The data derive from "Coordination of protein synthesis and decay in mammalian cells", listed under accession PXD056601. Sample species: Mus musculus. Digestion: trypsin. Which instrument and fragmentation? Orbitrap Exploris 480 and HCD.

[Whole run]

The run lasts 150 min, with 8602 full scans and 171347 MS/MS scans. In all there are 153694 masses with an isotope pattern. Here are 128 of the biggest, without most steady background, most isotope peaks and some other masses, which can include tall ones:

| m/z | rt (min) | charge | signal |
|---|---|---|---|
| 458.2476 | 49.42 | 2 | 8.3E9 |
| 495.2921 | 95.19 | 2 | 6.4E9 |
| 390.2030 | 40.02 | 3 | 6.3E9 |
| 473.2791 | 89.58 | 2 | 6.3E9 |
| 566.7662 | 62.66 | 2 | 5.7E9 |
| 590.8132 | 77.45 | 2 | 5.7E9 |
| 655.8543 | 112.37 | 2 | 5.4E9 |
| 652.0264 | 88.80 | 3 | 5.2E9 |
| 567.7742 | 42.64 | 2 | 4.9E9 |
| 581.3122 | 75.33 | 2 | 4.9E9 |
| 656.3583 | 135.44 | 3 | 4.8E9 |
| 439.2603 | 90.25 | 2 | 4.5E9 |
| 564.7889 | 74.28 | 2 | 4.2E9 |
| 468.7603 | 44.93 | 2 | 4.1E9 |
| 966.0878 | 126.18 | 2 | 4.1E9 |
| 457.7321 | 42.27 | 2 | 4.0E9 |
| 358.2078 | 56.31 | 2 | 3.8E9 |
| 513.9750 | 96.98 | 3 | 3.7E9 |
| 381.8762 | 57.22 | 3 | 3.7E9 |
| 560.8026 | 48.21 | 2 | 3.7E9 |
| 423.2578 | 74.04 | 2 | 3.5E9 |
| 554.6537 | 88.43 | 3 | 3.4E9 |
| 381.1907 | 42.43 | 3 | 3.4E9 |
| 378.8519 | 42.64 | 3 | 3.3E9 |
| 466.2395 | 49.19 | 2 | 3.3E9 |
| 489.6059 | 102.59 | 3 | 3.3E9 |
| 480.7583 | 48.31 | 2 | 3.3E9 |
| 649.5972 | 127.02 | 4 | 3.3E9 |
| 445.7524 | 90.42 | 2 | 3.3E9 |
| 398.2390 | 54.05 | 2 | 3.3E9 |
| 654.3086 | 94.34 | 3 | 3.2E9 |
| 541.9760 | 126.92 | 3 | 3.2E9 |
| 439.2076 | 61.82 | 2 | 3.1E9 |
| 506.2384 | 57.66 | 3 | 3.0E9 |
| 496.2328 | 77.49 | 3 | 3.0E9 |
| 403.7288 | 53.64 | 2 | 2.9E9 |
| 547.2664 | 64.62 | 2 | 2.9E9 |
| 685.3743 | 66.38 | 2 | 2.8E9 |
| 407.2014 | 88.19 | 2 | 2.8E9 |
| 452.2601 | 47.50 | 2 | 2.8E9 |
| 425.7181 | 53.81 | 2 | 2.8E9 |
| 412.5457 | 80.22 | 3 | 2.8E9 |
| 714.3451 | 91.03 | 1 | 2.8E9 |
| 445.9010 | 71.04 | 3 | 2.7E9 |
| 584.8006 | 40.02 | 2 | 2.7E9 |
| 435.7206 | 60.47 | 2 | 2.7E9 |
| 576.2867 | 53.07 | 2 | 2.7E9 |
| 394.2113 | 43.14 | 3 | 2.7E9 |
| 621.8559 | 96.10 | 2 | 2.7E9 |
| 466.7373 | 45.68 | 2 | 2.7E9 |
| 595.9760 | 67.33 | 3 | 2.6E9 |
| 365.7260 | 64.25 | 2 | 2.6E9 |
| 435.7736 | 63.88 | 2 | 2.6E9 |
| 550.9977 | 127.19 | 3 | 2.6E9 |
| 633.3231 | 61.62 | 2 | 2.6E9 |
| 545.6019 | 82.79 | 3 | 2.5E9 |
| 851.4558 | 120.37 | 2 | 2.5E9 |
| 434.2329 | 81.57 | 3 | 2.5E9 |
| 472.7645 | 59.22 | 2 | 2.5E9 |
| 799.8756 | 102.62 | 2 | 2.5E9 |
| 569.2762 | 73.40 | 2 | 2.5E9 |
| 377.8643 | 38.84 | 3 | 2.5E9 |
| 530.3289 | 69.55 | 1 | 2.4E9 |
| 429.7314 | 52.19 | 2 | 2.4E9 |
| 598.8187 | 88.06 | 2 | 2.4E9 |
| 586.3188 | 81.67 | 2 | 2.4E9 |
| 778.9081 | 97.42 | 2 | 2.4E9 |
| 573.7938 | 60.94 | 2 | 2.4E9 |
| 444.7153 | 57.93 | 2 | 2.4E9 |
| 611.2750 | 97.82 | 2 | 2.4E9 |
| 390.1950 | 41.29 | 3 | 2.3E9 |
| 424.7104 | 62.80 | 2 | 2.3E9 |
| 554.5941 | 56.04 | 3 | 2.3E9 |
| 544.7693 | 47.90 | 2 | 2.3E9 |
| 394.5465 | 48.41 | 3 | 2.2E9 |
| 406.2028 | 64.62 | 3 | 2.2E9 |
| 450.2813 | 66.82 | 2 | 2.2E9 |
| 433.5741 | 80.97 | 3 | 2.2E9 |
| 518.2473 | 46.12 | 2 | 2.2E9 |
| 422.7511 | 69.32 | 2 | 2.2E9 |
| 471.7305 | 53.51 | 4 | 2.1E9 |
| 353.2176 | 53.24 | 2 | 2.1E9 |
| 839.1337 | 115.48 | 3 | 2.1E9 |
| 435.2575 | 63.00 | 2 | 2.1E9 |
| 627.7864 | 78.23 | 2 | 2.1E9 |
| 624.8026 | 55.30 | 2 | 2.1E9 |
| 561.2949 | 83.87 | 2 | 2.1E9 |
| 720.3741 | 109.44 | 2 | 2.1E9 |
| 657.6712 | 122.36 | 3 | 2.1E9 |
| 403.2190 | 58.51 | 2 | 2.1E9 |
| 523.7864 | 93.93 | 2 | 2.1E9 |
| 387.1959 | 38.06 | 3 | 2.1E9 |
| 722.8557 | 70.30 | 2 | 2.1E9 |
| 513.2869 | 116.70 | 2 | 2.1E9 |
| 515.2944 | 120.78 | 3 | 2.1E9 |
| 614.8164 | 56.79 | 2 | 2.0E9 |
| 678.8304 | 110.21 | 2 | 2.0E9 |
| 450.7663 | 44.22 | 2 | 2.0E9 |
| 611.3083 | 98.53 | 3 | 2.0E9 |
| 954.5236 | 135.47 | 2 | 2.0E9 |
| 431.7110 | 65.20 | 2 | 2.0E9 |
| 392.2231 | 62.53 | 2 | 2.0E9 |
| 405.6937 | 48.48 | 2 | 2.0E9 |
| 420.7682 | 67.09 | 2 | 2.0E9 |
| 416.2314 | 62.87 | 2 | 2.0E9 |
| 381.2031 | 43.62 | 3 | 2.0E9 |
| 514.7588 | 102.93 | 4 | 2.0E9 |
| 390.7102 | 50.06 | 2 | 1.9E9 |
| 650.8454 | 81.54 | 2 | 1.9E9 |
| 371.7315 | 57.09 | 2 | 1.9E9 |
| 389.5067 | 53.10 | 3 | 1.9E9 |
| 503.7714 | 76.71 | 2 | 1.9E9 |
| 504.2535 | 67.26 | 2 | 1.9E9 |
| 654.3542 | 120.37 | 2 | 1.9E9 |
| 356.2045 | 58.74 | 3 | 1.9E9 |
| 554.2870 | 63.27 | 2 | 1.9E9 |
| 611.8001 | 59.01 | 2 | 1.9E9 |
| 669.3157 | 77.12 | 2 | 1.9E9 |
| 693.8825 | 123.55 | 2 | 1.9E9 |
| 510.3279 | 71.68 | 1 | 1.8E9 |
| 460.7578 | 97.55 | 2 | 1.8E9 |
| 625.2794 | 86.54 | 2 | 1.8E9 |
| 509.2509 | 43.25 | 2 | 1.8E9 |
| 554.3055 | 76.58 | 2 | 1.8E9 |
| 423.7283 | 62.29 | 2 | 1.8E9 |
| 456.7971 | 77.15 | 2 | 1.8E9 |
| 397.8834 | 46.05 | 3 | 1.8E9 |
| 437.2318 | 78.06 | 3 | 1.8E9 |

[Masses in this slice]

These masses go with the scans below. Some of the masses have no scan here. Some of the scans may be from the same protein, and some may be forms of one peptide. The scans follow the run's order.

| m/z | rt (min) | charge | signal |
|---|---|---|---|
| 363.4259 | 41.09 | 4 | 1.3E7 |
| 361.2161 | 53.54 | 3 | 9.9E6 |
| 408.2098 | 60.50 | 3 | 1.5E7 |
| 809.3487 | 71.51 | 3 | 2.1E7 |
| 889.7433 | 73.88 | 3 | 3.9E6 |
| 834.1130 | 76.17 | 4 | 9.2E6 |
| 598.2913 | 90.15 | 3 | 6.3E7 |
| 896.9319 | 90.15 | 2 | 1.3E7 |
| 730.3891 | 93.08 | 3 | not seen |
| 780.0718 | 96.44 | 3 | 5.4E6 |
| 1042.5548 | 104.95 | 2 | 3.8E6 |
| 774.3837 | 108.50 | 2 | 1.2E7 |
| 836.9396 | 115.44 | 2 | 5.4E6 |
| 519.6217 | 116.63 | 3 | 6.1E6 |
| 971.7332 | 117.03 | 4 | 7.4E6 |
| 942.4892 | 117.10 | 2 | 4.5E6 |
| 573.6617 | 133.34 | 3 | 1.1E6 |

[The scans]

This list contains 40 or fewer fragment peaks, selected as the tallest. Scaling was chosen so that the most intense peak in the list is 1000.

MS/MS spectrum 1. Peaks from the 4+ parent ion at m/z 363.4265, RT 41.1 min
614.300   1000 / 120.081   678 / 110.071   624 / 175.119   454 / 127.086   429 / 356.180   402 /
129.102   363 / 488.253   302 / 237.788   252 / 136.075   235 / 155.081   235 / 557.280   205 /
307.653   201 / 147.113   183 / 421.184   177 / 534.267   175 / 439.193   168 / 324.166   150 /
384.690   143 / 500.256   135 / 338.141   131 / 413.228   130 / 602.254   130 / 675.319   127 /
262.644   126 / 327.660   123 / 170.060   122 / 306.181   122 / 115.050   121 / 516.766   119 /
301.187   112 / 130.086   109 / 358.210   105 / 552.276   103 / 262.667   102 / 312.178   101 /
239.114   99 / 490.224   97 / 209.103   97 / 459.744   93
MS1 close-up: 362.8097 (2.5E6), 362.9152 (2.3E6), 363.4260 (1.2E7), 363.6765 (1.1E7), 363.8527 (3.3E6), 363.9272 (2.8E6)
Call: AEHTLMGPGGSTHR (confident)
Source protein: ARF GTPase-activating protein GIT1 (Git1, Q68FF6)
Identified fragments:
614.300   1000 "y6" / 120.081   678 "?" / 110.071   624 "immonium H" / 175.119   454 "y1" / 127.086   429 "int. GP-CO" / 356.180   402 "y7^2" /
129.102   363 "?" / 488.253   302 "?" / 237.788   252 "y7^3" / 136.075   235 "?" / 155.081   235 "int. GP" / 557.280   205 "y5" /
307.653   201 "y6^2" / 147.113   183 "?" / 421.184   177 "b4-H2O" / 534.267   175 "b5-H2O" / 439.193   168 "b4" / 324.166   150 "?" /
384.690   143 "y8^2" / 500.256   135 "y4" / 338.141   131 "?" / 413.228   130 "y3" / 602.254   130 "?" / 675.319   127 "?" /
262.644   126 "?" / 327.660   123 "?" / 170.060   122 "?" / 306.181   122 "?" / 115.050   121 "int. GG" / 516.766   119 "?" /
301.187   112 "?" / 130.086   109 "?" / 358.210   105 "?" / 552.276   103 "b5" / 262.667   102 "?" / 312.178   101 "y2" /
239.114   99 "int. HT" / 490.224   97 "?" / 209.103   97 "?" / 459.744   93 "?"

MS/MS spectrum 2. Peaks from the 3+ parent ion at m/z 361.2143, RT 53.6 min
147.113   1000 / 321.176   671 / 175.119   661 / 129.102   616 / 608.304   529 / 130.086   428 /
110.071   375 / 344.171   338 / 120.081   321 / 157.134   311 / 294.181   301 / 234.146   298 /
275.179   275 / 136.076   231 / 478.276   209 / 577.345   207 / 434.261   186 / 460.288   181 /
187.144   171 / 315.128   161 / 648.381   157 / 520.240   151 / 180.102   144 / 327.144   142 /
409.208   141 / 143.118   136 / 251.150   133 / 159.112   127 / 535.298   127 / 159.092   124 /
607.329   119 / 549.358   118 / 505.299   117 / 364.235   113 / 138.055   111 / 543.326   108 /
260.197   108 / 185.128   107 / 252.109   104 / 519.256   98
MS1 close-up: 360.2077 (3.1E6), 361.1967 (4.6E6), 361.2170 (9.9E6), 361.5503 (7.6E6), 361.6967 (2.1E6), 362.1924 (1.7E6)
Call: LLHGGVAISSK (fairly confident)
Source protein: Phosphatidylinositol 4-kinase beta (Pi4kb, Q8BKC8)
Identified fragments:
147.113   1000 "y1" / 321.176   671 "y3" / 175.119   661 "?" / 129.102   616 "y1-H2O" / 608.304   529 "?" / 130.086   428 "y1-NH3" /
110.071   375 "immonium H" / 344.171   338 "?" / 120.081   321 "?" / 157.134   311 "?" / 294.181   301 "?" / 234.146   298 "y2" /
275.179   275 "?" / 136.076   231 "?" / 478.276   209 "b5" / 577.345   207 "b6" / 434.261   186 "y4" / 460.288   181 "?" /
187.144   171 "?" / 315.128   161 "?" / 648.381   157 "b7" / 520.240   151 "?" / 180.102   144 "?" / 327.144   142 "?" /
409.208   141 "?" / 143.118   136 "?" / 251.150   133 "?" / 159.112   127 "?" / 535.298   127 "?" / 159.092   124 "?" /
607.329   119 "?" / 549.358   118 "?" / 505.299   117 "y5" / 364.235   113 "b3" / 138.055   111 "?" / 543.326   108 "?" /
260.197   108 "?" / 185.128   107 "?" / 252.109   104 "int. HGG" / 519.256   98 "?"

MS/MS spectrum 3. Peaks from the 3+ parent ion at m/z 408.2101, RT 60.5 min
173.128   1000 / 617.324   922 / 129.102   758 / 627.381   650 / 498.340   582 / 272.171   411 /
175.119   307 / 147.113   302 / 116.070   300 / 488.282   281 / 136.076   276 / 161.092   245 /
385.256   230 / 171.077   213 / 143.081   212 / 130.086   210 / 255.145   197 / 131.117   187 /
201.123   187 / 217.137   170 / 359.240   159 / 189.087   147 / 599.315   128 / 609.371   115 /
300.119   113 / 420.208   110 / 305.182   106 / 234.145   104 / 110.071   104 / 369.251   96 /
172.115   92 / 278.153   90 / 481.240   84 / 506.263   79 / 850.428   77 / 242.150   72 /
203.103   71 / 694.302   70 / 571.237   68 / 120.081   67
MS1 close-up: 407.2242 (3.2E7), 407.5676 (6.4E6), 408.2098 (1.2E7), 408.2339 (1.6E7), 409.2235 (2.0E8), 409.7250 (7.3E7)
Call: MLQDTKDIMK (fairly confident)
Source protein: Actin-binding protein WASF2 (Wasf2, Q8BH43)
Identified fragments:
173.128   1000 "?" / 617.324   922 "y5-NH3" / 129.102   758 "y1-H2O" / 627.381   650 "?" / 498.340   582 "?" / 272.171   411 "?" /
175.119   307 "?" / 147.113   302 "y1" / 116.070   300 "?" / 488.282   281 "?" / 136.076   276 "?" / 161.092   245 "?" /
385.256   230 "?" / 171.077   213 "?" / 143.081   212 "?" / 130.086   210 "y1-NH3" / 255.145   197 "?" / 131.117   187 "?" /
201.123   187 "?" / 217.137   170 "a2" / 359.240   159 "?" / 189.087   147 "?" / 599.315   128 "?" / 609.371   115 "?" /
300.119   113 "?" / 420.208   110 "?" / 305.182   106 "?" / 234.145   104 "?" / 110.071   104 "?" / 369.251   96 "?" /
172.115   92 "?" / 278.153   90 "y2" / 481.240   84 "y8-NH3^2" / 506.263   79 "y4" / 850.428   77 "y7" / 242.150   72 "?" /
203.103   71 "?" / 694.302   70 "?" / 571.237   68 "?" / 120.081   67 "?"

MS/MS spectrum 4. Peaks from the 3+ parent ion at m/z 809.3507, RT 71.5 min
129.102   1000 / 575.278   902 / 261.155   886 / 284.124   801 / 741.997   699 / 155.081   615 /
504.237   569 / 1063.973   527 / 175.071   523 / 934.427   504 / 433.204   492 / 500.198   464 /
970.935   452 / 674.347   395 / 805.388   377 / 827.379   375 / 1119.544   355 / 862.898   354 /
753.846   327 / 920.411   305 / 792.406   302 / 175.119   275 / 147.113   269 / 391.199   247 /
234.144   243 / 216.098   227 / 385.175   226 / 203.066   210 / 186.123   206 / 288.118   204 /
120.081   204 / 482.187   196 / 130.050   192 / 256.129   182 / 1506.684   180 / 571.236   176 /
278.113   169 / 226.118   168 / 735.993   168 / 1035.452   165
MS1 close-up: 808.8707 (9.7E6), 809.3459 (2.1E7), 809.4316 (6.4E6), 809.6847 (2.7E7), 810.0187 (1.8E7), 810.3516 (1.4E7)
Call: DSPGETDAFGNSEGKEMVAAGDNK (confident)
Source protein: Glutaminase kidney isoform, mitochondrial (Gls, D3Z7P3)
Identified fragments:
129.102   1000 "y1-H2O" / 575.278   902 "y6" / 261.155   886 "y2" / 284.124   801 "int. PGE" / 741.997   699 "y22^3" / 155.081   615 "int. PG" /
504.237   569 "y5" / 1063.973   527 "y21^2" / 175.071   523 "a2" / 934.427   504 "y9" / 433.204   492 "y4" / 500.198   464 "int. PGETD" /
970.935   452 "y19^2" / 674.347   395 "y7" / 805.388   377 "y8" / 827.379   375 "y16^2" / 1119.544   355 "y11" / 862.898   354 "y17^2" /
753.846   327 "y15^2" / 920.411   305 "y18^2" / 792.406   302 "?" / 175.119   275 "?" / 147.113   269 "y1" / 391.199   247 "?" /
234.144   243 "?" / 216.098   227 "?" / 385.175   226 "?" / 203.066   210 "b2" / 186.123   206 "int. GK" / 288.118   204 "int. GET" /
120.081   204 "immonium F" / 482.187   196 "?" / 130.050   192 "?" / 256.129   182 "?" / 1506.684   180 "y15" / 571.236   176 "int. PGETDA" /
278.113   169 "?" / 226.118   168 "?" / 735.993   168 "?" / 1035.452   165 "y20^2"

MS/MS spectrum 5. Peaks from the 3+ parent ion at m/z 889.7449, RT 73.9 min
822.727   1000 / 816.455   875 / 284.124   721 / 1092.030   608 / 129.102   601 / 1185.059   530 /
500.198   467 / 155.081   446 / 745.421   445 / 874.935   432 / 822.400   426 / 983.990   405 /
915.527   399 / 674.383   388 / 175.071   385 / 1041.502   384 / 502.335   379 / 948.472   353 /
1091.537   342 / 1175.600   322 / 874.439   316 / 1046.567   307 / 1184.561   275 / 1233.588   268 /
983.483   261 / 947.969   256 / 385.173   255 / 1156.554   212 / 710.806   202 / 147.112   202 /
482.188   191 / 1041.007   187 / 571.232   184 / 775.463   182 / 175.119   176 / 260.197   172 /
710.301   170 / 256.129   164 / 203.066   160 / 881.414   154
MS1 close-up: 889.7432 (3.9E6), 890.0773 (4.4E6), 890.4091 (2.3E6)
Relative to scan 4, this peptide measures about 241.18 Da heavier. Shared peaks include scan 4's b2 and y1. Moved by the same mass: scan 4's y2 to 502.335 (y4 here), y4 to 674.383 (y6 here), y5 to 745.421 (y7 here), y6 to 816.455 (y8 here), y7 to 915.527 (y9 here).
Call: DSPGETDAFGNSEGKEMVAAGDNKIK (confident)
Source protein: Glutaminase kidney isoform, mitochondrial (Gls, D3Z7P3)
Identified fragments:
822.727   1000 "?" / 816.455   875 "y8" / 284.124   721 "int. PGE" / 1092.030   608 "y21^2 M+1" / 129.102   601 "y1-H2O" / 1185.059   530 "y23^2 M+1" /
500.198   467 "int. PGETD" / 155.081   446 "?" / 745.421   445 "y7" / 874.935   432 "y17^2 M+1" / 822.400   426 "?" / 983.990   405 "y19^2 M+1" /
915.527   399 "y9" / 674.383   388 "y6" / 175.071   385 "a2" / 1041.502   384 "y20^2 M+1" / 502.335   379 "y4" / 948.472   353 "y18^2 M+1" /
1091.537   342 "y21^2" / 1175.600   322 "y11" / 874.439   316 "y17^2" / 1046.567   307 "y10" / 1184.561   275 "y23^2" / 1233.588   268 "?" /
983.483   261 "y19^2" / 947.969   256 "y18^2" / 385.173   255 "int. PGET" / 1156.554   212 "?" / 710.806   202 "?" / 147.112   202 "y1" /
482.188   191 "?" / 1041.007   187 "y20^2" / 571.232   184 "int. PGETDA" / 775.463   182 "?" / 175.119   176 "?" / 260.197   172 "y2" /
710.301   170 "?" / 256.129   164 "?" / 203.066   160 "b2" / 881.414   154 "?"

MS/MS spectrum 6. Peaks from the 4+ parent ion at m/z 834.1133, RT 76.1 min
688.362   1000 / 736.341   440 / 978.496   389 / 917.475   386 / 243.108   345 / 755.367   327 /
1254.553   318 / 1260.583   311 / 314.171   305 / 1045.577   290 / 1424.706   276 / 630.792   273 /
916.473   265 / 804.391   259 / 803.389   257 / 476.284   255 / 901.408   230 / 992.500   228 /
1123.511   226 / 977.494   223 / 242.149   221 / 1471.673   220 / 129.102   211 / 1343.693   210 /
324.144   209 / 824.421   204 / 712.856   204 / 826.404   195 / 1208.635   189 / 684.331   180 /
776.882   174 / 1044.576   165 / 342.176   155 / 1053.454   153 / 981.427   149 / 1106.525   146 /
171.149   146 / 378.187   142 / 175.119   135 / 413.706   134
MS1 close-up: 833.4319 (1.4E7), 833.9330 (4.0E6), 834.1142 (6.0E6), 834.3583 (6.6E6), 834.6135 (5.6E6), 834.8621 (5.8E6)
Call: TPGAAASGAAAASEDGSC(cam)GC(cam)LPNPGTFEEC(cam)HRK (fairly confident)
Source protein: Mitochondrial import receptor subunit TOM40 homolog (Tomm40, Q9QYA2)
Identified fragments:
688.362   1000 "?" / 736.341   440 "y12^2" / 978.496   389 "?" / 917.475   386 "?" / 243.108   345 "?" / 755.367   327 "b10" /
1254.553   318 "?" / 1260.583   311 "y10" / 314.171   305 "?" / 1045.577   290 "?" / 1424.706   276 "?" / 630.792   273 "y10^2" /
916.473   265 "?" / 804.391   259 "?" / 803.389   257 "?" / 476.284   255 "?" / 901.408   230 "y15^2" / 992.500   228 "?" /
1123.511   226 "?" / 977.494   223 "?" / 242.149   221 "?" / 1471.673   220 "y12" / 129.102   211 "y1-H2O" / 1343.693   210 "?" /
324.144   209 "?" / 824.421   204 "?" / 712.856   204 "?" / 826.404   195 "b11" / 1208.635   189 "?" / 684.331   180 "b9" /
776.882   174 "?" / 1044.576   165 "?" / 342.176   155 "?" / 1053.454   153 "y18^2" / 981.427   149 "y16^2" / 1106.525   146 "?" /
171.149   146 "?" / 378.187   142 "?" / 175.119   135 "?" / 413.706   134 "?"
Probably mixed in: LQDTYKLDPDTISR, charge 2, m/z 832.93; its peaks: y1 175.119, b2 242.149, y4 476.284, y6 688.362, y7 803.389, y8 916.473, b8 977.494

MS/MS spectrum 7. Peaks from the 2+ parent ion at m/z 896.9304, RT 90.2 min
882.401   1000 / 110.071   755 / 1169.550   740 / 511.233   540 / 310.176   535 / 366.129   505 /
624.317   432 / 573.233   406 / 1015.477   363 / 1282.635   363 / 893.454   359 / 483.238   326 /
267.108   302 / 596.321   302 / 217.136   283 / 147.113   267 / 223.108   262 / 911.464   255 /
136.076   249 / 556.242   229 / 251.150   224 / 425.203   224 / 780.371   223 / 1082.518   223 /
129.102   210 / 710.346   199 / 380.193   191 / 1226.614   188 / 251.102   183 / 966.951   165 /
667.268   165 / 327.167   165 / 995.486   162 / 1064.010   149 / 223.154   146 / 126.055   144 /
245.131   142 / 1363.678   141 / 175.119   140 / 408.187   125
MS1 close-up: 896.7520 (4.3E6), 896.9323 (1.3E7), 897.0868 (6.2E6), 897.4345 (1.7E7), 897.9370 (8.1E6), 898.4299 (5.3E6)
Call: MLEHLSSLPTQMDYK (confident)
Source protein: Signal peptidase complex subunit 1 (Spcs1, Q9D958)
Identified fragments:
882.401   1000 "y7" / 110.071   755 "immonium H" / 1169.550   740 "y10" / 511.233   540 "b4" / 310.176   535 "y2" / 366.129   505 "?" /
624.317   432 "b5" / 573.233   406 "int. PTQMD" / 1015.477   363 "?" / 1282.635   363 "y11" / 893.454   359 "b8-H2O" / 483.238   326 "a4" /
267.108   302 "int. EH" / 596.321   302 "a5" / 217.136   283 "a2" / 147.113   267 "y1" / 223.108   262 "?" / 911.464   255 "b8" /
136.076   249 "immonium Y" / 556.242   229 "y4" / 251.150   224 "int. HL" / 425.203   224 "y3" / 780.371   223 "b7-H2O" / 1082.518   223 "y9" /
129.102   210 "y1-H2O" / 710.346   199 "y12^2" / 380.193   191 "int. LEH" / 1226.614   188 "?" / 251.102   183 "?" / 966.951   165 "?" /
667.268   165 "y5-NH3" / 327.167   165 "int. PTQ" / 995.486   162 "y8" / 1064.010   149 "?" / 223.154   146 "int. HL-CO" / 126.055   144 "?" /
245.131   142 "b2" / 1363.678   141 "?" / 175.119   140 "?" / 408.187   125 "?"

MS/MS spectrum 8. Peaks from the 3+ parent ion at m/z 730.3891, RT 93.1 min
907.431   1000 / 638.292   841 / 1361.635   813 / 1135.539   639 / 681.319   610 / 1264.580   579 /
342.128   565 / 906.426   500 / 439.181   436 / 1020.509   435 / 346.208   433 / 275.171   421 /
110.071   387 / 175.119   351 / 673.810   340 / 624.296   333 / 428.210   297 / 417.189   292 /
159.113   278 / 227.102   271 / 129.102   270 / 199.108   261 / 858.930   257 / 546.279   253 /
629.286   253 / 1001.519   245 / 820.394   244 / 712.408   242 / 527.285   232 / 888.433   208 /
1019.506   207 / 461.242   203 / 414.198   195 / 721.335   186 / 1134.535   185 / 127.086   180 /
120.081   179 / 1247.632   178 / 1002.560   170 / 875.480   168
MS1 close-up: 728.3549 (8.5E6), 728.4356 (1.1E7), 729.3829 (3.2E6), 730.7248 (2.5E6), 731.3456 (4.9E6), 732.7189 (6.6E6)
Call: LGSTAIGIQTSEGVC(cam)LAVEKR (tentative)
Source protein: Proteasome subunit alpha type-5 (Psma5, Q9Z2U1), if the peptide is right
Identified fragments:
907.431   1000 "?" / 638.292   841 "?" / 1361.635   813 "?" / 1135.539   639 "?" / 681.319   610 "?" / 1264.580   579 "?" /
342.128   565 "?" / 906.426   500 "?" / 439.181   436 "?" / 1020.509   435 "?" / 346.208   433 "?" / 275.171   421 "?" /
110.071   387 "?" / 175.119   351 "y1" / 673.810   340 "?" / 624.296   333 "?" / 428.210   297 "?" / 417.189   292 "?" /
159.113   278 "?" / 227.102   271 "?" / 129.102   270 "?" / 199.108   261 "?" / 858.930   257 "?" / 546.279   253 "?" /
629.286   253 "?" / 1001.519   245 "y19-NH3^2" / 820.394   244 "?" / 712.408   242 "?" / 527.285   232 "?" / 888.433   208 "?" /
1019.506   207 "?" / 461.242   203 "?" / 414.198   195 "?" / 721.335   186 "?" / 1134.535   185 "?" / 127.086   180 "?" /
120.081   179 "?" / 1247.632   178 "y11" / 1002.560   170 "?" / 875.480   168 "y7"

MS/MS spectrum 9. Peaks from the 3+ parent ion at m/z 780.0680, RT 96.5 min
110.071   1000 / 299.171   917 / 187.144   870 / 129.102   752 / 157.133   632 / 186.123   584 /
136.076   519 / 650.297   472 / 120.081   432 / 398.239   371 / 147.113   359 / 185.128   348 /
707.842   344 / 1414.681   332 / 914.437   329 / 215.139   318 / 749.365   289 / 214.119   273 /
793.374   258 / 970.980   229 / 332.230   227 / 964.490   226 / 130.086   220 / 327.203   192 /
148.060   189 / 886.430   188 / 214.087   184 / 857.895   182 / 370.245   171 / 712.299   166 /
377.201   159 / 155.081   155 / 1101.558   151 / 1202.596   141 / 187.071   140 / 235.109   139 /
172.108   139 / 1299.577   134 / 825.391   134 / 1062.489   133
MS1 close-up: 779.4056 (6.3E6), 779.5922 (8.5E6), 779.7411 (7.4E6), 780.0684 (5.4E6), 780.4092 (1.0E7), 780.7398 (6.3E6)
Call: AINVLLEGNPDTHSWEMVGKK (confident)
Source protein: Ubiquitin-associated protein 2-like (Ubap2l, Q80X50)
Identified fragments:
110.071   1000 "immonium H" / 299.171   917 "b3" / 187.144   870 "?" / 129.102   752 "y1-H2O" / 157.133   632 "a2" / 186.123   584 "int. GK" /
136.076   519 "?" / 650.297   472 "?" / 120.081   432 "?" / 398.239   371 "b4" / 147.113   359 "y1" / 185.128   348 "b2" /
707.842   344 "y12^2" / 1414.681   332 "y12" / 914.437   329 "y16^2" / 215.139   318 "?" / 749.365   289 "?" / 214.119   273 "int. NV" /
793.374   258 "y14^2" / 970.980   229 "y17^2" / 332.230   227 "y3" / 964.490   226 "y8" / 130.086   220 "y1-NH3" / 327.203   192 "int. INV" /
148.060   189 "?" / 886.430   188 "?" / 214.087   184 "?" / 857.895   182 "y15^2" / 370.245   171 "a4" / 712.299   166 "?" /
377.201   159 "?" / 155.081   155 "?" / 1101.558   151 "y9" / 1202.596   141 "y10" / 187.071   140 "int. EG" / 235.109   139 "?" /
172.108   139 "?" / 1299.577   134 "?" / 825.391   134 "?" / 1062.489   133 "?"

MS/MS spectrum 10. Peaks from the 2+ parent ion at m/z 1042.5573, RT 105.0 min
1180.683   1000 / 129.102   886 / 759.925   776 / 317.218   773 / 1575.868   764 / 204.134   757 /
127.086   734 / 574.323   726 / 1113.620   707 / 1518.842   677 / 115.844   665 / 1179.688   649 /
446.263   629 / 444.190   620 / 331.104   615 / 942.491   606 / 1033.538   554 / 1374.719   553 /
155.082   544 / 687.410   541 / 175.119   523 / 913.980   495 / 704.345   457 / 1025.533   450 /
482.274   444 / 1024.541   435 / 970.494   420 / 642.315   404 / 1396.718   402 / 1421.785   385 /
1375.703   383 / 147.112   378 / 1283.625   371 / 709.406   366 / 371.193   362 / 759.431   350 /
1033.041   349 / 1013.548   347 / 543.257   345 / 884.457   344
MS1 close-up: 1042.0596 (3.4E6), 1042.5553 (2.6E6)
Call: AKGPGAGGLSSSPSEILQELGK via the M+1 peak (confident)
Source protein: Glutaminase kidney isoform, mitochondrial (Gls, D3Z7P3)
Identified fragments:
1180.683   1000 "?" / 129.102   886 "y1-H2O" / 759.925   776 "?" / 317.218   773 "y3" / 1575.868   764 "?" / 204.134   757 "y2" /
127.086   734 "int. GP-CO" / 574.323   726 "y5" / 1113.620   707 "y10" / 1518.842   677 "?" / 115.844   665 "?" / 1179.688   649 "?" /
446.263   629 "y4" / 444.190   620 "?" / 331.104   615 "?" / 942.491   606 "y20^2" / 1033.538   554 "prec-NH3^2" / 1374.719   553 "y13" /
155.082   544 "int. GP" / 687.410   541 "y6" / 175.119   523 "?" / 913.980   495 "y19^2" / 704.345   457 "?" / 1025.533   450 "?" /
482.274   444 "b6" / 1024.541   435 "?" / 970.494   420 "b12" / 642.315   404 "b15^2" / 1396.718   402 "b16" / 1421.785   385 "?" /
1375.703   383 "?" / 147.112   378 "y1" / 1283.625   371 "b15" / 709.406   366 "b9" / 371.193   362 "int. LQE" / 759.431   350 "?" /
1033.041   349 "prec-H2O^2" / 1013.548   347 "?" / 543.257   345 "?" / 884.457   344 "?"

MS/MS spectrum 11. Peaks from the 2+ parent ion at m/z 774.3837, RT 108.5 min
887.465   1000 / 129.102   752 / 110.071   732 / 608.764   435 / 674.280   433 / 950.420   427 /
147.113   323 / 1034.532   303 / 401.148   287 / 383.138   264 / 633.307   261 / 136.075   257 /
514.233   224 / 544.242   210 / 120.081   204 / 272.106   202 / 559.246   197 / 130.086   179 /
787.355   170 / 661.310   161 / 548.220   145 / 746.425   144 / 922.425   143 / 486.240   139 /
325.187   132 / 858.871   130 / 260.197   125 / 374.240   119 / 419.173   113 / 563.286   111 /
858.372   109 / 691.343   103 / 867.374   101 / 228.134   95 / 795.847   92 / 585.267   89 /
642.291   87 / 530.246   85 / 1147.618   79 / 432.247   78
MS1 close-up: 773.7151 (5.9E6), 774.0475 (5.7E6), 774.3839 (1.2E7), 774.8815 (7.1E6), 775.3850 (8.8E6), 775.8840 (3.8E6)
Call: C(pyrocam)KELFPVQMEGVK (leaning)
Source protein: Mitochondrial import receptor subunit TOM40 homolog (Tomm40, Q9QYA2), if the peptide is right
Identified fragments:
887.465   1000 "y8" / 129.102   752 "y1-H2O" / 110.071   732 "?" / 608.764   435 "?" / 674.280   433 "?" / 950.420   427 "?" /
147.113   323 "y1" / 1034.532   303 "y9" / 401.148   287 "b3" / 383.138   264 "b3-H2O" / 633.307   261 "?" / 136.075   257 "?" /
514.233   224 "b4" / 544.242   210 "?" / 120.081   204 "immonium F" / 272.106   202 "b2" / 559.246   197 "?" / 130.086   179 "y1-NH3" /
787.355   170 "?" / 661.310   161 "?" / 548.220   145 "?" / 746.425   144 "?" / 922.425   143 "?" / 486.240   139 "a4" /
325.187   132 "int. PVQ" / 858.871   130 "?" / 260.197   125 "?" / 374.240   119 "?" / 419.173   113 "?" / 563.286   111 "y5" /
858.372   109 "?" / 691.343   103 "y6" / 867.374   101 "?" / 228.134   95 "?" / 795.847   92 "?" / 585.267   89 "int. PVQME" /
642.291   87 "int. PVQMEG" / 530.246   85 "?" / 1147.618   79 "y10" / 432.247   78 "y4"

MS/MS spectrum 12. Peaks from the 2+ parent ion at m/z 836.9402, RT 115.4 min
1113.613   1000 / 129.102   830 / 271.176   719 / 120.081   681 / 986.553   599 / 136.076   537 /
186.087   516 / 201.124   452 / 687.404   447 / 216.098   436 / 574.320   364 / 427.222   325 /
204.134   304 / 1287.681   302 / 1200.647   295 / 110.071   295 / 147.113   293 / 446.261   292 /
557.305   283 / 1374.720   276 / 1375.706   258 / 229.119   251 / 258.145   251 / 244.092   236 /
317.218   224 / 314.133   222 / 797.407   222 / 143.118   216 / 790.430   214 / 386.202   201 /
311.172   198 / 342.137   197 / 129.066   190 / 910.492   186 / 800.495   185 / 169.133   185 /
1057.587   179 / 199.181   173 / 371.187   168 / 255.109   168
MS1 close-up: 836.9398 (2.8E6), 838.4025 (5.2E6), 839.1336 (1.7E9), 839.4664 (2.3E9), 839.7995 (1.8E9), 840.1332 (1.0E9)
Call: AGGLSSSPSEILQELGK (confident)
Source protein: Glutaminase kidney isoform, mitochondrial (Gls, D3Z7P3)
Identified fragments:
1113.613   1000 "y10" / 129.102   830 "y1-H2O" / 271.176   719 "?" / 120.081   681 "?" / 986.553   599 "?" / 136.076   537 "?" /
186.087   516 "b3" / 201.124   452 "?" / 687.404   447 "y6" / 216.098   436 "?" / 574.320   364 "y5" / 427.222   325 "int. PSEI" /
204.134   304 "y2" / 1287.681   302 "y12" / 1200.647   295 "y11" / 110.071   295 "?" / 147.113   293 "y1" / 446.261   292 "y4" /
557.305   283 "?" / 1374.720   276 "y13" / 1375.706   258 "?" / 229.119   251 "?" / 258.145   251 "int. GLS" / 244.092   236 "?" /
317.218   224 "y3" / 314.133   222 "int. PSE" / 797.407   222 "?" / 143.118   216 "?" / 790.430   214 "?" / 386.202   201 "b5" /
311.172   198 "?" / 342.137   197 "?" / 129.066   190 "b2" / 910.492   186 "?" / 800.495   185 "y7" / 169.133   185 "?" /
1057.587   179 "?" / 199.181   173 "?" / 371.187   168 "?" / 255.109   168 "?"

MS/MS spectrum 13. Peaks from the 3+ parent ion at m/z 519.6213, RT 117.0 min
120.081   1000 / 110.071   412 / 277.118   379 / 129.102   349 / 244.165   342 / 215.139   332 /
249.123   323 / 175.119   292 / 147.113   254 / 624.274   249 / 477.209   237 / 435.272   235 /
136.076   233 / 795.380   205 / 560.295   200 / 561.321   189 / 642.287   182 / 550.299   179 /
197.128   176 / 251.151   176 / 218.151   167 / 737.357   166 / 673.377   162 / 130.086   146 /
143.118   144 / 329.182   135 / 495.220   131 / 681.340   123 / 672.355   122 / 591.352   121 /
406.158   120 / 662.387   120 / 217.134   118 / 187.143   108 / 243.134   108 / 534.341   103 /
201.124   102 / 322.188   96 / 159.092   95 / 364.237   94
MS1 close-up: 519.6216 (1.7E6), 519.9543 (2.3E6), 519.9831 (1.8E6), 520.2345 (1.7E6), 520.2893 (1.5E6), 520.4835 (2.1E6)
Call: IHLAVTEMASLFPK (confident)
Source protein: ARF GTPase-activating protein GIT1 (Git1, Q68FF6)
Identified fragments:
120.081   1000 "immonium F" / 110.071   412 "immonium H" / 277.118   379 "?" / 129.102   349 "y1-H2O" / 244.165   342 "y2" / 215.139   332 "?" /
249.123   323 "?" / 175.119   292 "?" / 147.113   254 "y1" / 624.274   249 "?" / 477.209   237 "?" / 435.272   235 "b4" /
136.076   233 "?" / 795.380   205 "?" / 560.295   200 "?" / 561.321   189 "?" / 642.287   182 "?" / 550.299   179 "?" /
197.128   176 "?" / 251.151   176 "b2" / 218.151   167 "?" / 737.357   166 "?" / 673.377   162 "?" / 130.086   146 "y1-NH3" /
143.118   144 "?" / 329.182   135 "?" / 495.220   131 "?" / 681.340   123 "?" / 672.355   122 "?" / 591.352   121 "y5" /
406.158   120 "?" / 662.387   120 "y6" / 217.134   118 "?" / 187.143   108 "?" / 243.134   108 "?" / 534.341   103 "b5" /
201.124   102 "?" / 322.188   96 "int. HLA" / 159.092   95 "?" / 364.237   94 "b3"

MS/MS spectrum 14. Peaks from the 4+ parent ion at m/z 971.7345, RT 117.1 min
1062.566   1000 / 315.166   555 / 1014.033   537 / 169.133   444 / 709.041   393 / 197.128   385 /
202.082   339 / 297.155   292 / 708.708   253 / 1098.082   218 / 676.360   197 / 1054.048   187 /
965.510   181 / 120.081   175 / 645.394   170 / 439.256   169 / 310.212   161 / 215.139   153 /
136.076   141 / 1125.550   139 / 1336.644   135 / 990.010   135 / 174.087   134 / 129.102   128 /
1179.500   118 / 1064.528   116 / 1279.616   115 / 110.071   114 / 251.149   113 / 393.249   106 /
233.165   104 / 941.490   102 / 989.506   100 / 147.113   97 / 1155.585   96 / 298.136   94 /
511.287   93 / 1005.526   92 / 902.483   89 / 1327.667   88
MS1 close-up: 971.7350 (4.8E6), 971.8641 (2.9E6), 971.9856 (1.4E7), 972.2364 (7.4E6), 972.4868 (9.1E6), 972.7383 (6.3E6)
Call: NSLPVPVLETYNSC(cam)DAPPPLNNLSPYRDDGKEALK (fairly confident)
Source protein: Actin-binding protein WASF2 (Wasf2, Q8BH43)
Identified fragments:
1062.566   1000 "y19^2" / 315.166   555 "b3" / 1014.033   537 "y18^2" / 169.133   444 "int. PV-CO" / 709.041   393 "y19^3 M+1" / 197.128   385 "int. PV" /
202.082   339 "b2" / 297.155   292 "b3-H2O" / 708.708   253 "y19^3" / 1098.082   218 "y20^2" / 676.360   197 "y18^3" / 1054.048   187 "y19-NH3^2" /
965.510   181 "y17^2" / 120.081   175 "?" / 645.394   170 "y6" / 439.256   169 "int. PVLE" / 310.212   161 "int. LPV" / 215.139   153 "?" /
136.076   141 "immonium Y" / 1125.550   139 "?" / 1336.644   135 "?" / 990.010   135 "?" / 174.087   134 "a2" / 129.102   128 "y1-H2O" /
1179.500   118 "?" / 1064.528   116 "?" / 1279.616   115 "?" / 110.071   114 "?" / 251.149   113 "?" / 393.249   106 "int. PVPV" /
233.165   104 "?" / 941.490   102 "?" / 989.506   100 "?" / 147.113   97 "y1" / 1155.585   96 "y21^2" / 298.136   94 "b3-NH3" /
511.287   93 "b5" / 1005.526   92 "y18-NH3^2" / 902.483   89 "?" / 1327.667   88 "?"

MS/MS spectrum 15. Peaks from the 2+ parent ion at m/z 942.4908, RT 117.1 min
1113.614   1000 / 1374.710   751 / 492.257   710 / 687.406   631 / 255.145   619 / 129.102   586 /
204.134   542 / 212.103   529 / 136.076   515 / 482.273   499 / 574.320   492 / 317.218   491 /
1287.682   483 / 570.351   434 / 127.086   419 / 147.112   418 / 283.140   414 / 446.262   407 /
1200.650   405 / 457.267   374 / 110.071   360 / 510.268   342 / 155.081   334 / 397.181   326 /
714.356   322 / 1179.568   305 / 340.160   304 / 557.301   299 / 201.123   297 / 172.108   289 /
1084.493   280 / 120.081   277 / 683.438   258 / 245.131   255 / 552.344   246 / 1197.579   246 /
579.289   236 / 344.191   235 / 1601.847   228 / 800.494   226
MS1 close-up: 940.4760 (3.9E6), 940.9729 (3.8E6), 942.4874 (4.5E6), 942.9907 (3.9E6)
Against scan 12, this peptide measures about 211.10 Da heavier. The peaks in common include that scan's y4, y5, y6, y7, y10, y11, y12 and y13. Shifted by that mass: scan 12's b2 to 340.160 (b5 here), b3 to 397.181 (b6 here).
Call: GPGAGGLSSSPSEILQELGK (confident)
Source protein: Glutaminase kidney isoform, mitochondrial (Gls, D3Z7P3)
Identified fragments:
1113.614   1000 "y10" / 1374.710   751 "y13" / 492.257   710 "b7-H2O" / 687.406   631 "y6" / 255.145   619 "a4" / 129.102   586 "y1-H2O" /
204.134   542 "y2" / 212.103   529 "b3" / 136.076   515 "?" / 482.273   499 "a7" / 574.320   492 "y5" / 317.218   491 "y3" /
1287.682   483 "y12" / 570.351   434 "?" / 127.086   419 "a2" / 147.112   418 "y1" / 283.140   414 "b4" / 446.262   407 "y4" /
1200.650   405 "y11" / 457.267   374 "?" / 110.071   360 "?" / 510.268   342 "b7" / 155.081   334 "b2" / 397.181   326 "b6" /
714.356   322 "?" / 1179.568   305 "b14-H2O" / 340.160   304 "b5" / 557.301   299 "?" / 201.123   297 "int. LS" / 172.108   289 "?" /
1084.493   280 "b13" / 120.081   277 "?" / 683.438   258 "?" / 245.131   255 "?" / 552.344   246 "?" / 1197.579   246 "b14" /
579.289   236 "b8-H2O" / 344.191   235 "?" / 1601.847   228 "y16" / 800.494   226 "y7"

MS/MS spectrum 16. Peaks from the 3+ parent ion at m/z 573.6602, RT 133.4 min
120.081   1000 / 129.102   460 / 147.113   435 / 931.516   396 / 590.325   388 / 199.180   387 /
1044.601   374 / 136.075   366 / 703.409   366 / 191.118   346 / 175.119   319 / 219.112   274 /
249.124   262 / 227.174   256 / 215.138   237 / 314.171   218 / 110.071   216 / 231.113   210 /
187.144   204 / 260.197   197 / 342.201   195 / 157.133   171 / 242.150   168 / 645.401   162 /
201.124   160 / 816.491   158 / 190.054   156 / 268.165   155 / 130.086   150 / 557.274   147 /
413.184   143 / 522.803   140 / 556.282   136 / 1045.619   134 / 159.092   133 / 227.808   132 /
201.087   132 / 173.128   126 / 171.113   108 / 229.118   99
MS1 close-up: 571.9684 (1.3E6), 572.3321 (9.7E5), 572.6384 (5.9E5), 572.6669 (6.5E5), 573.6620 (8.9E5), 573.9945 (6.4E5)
Call: EFATLIIDILSEAKR (fairly confident)
Source protein: ARF GTPase-activating protein GIT1 (Git1, Q68FF6)
Identified fragments:
120.081   1000 "immonium F" / 129.102   460 "?" / 147.113   435 "?" / 931.516   396 "y8" / 590.325   388 "y5" / 199.180   387 "?" /
1044.601   374 "y9" / 136.075   366 "?" / 703.409   366 "y6" / 191.118   346 "?" / 175.119   319 "y1" / 219.112   274 "?" /
249.124   262 "a2" / 227.174   256 "?" / 215.138   237 "?" / 314.171   218 "?" / 110.071   216 "?" / 231.113   210 "?" /
187.144   204 "?" / 260.197   197 "?" / 342.201   195 "int. IID" / 157.133   171 "?" / 242.150   168 "?" / 645.401   162 "?" /
201.124   160 "?" / 816.491   158 "y7" / 190.054   156 "?" / 268.165   155 "?" / 130.086   150 "?" / 557.274   147 "?" /
413.184   143 "?" / 522.803   140 "y9^2" / 556.282   136 "?" / 1045.619   134 "?" / 159.092   133 "?" / 227.808   132 "?" /
201.087   132 "?" / 173.128   126 "?" / 171.113   108 "?" / 229.118   99 "?"

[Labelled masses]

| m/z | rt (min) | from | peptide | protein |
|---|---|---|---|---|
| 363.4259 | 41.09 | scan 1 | AEHTLMGPGGSTHR | Git1 |
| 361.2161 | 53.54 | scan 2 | LLHGGVAISSK | Pi4kb |
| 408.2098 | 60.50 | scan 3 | MLQDTKDIMK | Wasf2 |
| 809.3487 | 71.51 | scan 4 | DSPGETDAFGNSEGKEMVAAGDNK | Gls |
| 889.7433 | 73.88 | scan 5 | DSPGETDAFGNSEGKEMVAAGDNKIK | Gls |
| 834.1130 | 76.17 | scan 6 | TPGAAASGAAAASEDGSC(cam)GC(cam)LPNPGTFEEC(cam)HRK | Tomm40 |
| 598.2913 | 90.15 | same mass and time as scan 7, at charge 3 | MLEHLSSLPTQMDYK | Spcs1 |
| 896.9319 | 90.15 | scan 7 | MLEHLSSLPTQMDYK | Spcs1 |
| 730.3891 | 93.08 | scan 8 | LGSTAIGIQTSEGVC(cam)LAVEKR (uncertain) | Psma5, if the peptide is right |
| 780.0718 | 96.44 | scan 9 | AINVLLEGNPDTHSWEMVGKK | Ubap2l |
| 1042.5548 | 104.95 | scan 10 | AKGPGAGGLSSSPSEILQELGK via the M+1 peak | Gls |
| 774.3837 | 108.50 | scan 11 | C(pyrocam)KELFPVQMEGVK (uncertain) | Tomm40, if the peptide is right |
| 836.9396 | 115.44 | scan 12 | AGGLSSSPSEILQELGK | Gls |
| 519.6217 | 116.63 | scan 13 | IHLAVTEMASLFPK | Git1 |
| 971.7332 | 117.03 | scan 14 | NSLPVPVLETYNSC(cam)DAPPPLNNLSPYRDDGKEALK | Wasf2 |
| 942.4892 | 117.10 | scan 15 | GPGAGGLSSSPSEILQELGK | Gls |
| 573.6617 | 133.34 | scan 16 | EFATLIIDILSEAKR | Git1 |

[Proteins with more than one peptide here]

- Scans 1, 13 and 16: 3 peptides of ARF GTPase-activating protein GIT1 (Git1, Q68FF6). These scans cover residues 348-362, 497-510 and 687-700 of its 770 residues.
- Scans 3 and 14: 2 peptides of Actin-binding protein WASF2 (Wasf2, Q8BH43). These scans cover residues 114-148 and 164-173 of its 497 residues.
- Scans 4, 5, 10, 12 and 15: 5 peptides of Glutaminase kidney isoform, mitochondrial (Gls, D3Z7P3). These scans cover residues 64-85 and 112-137 of its 674 residues.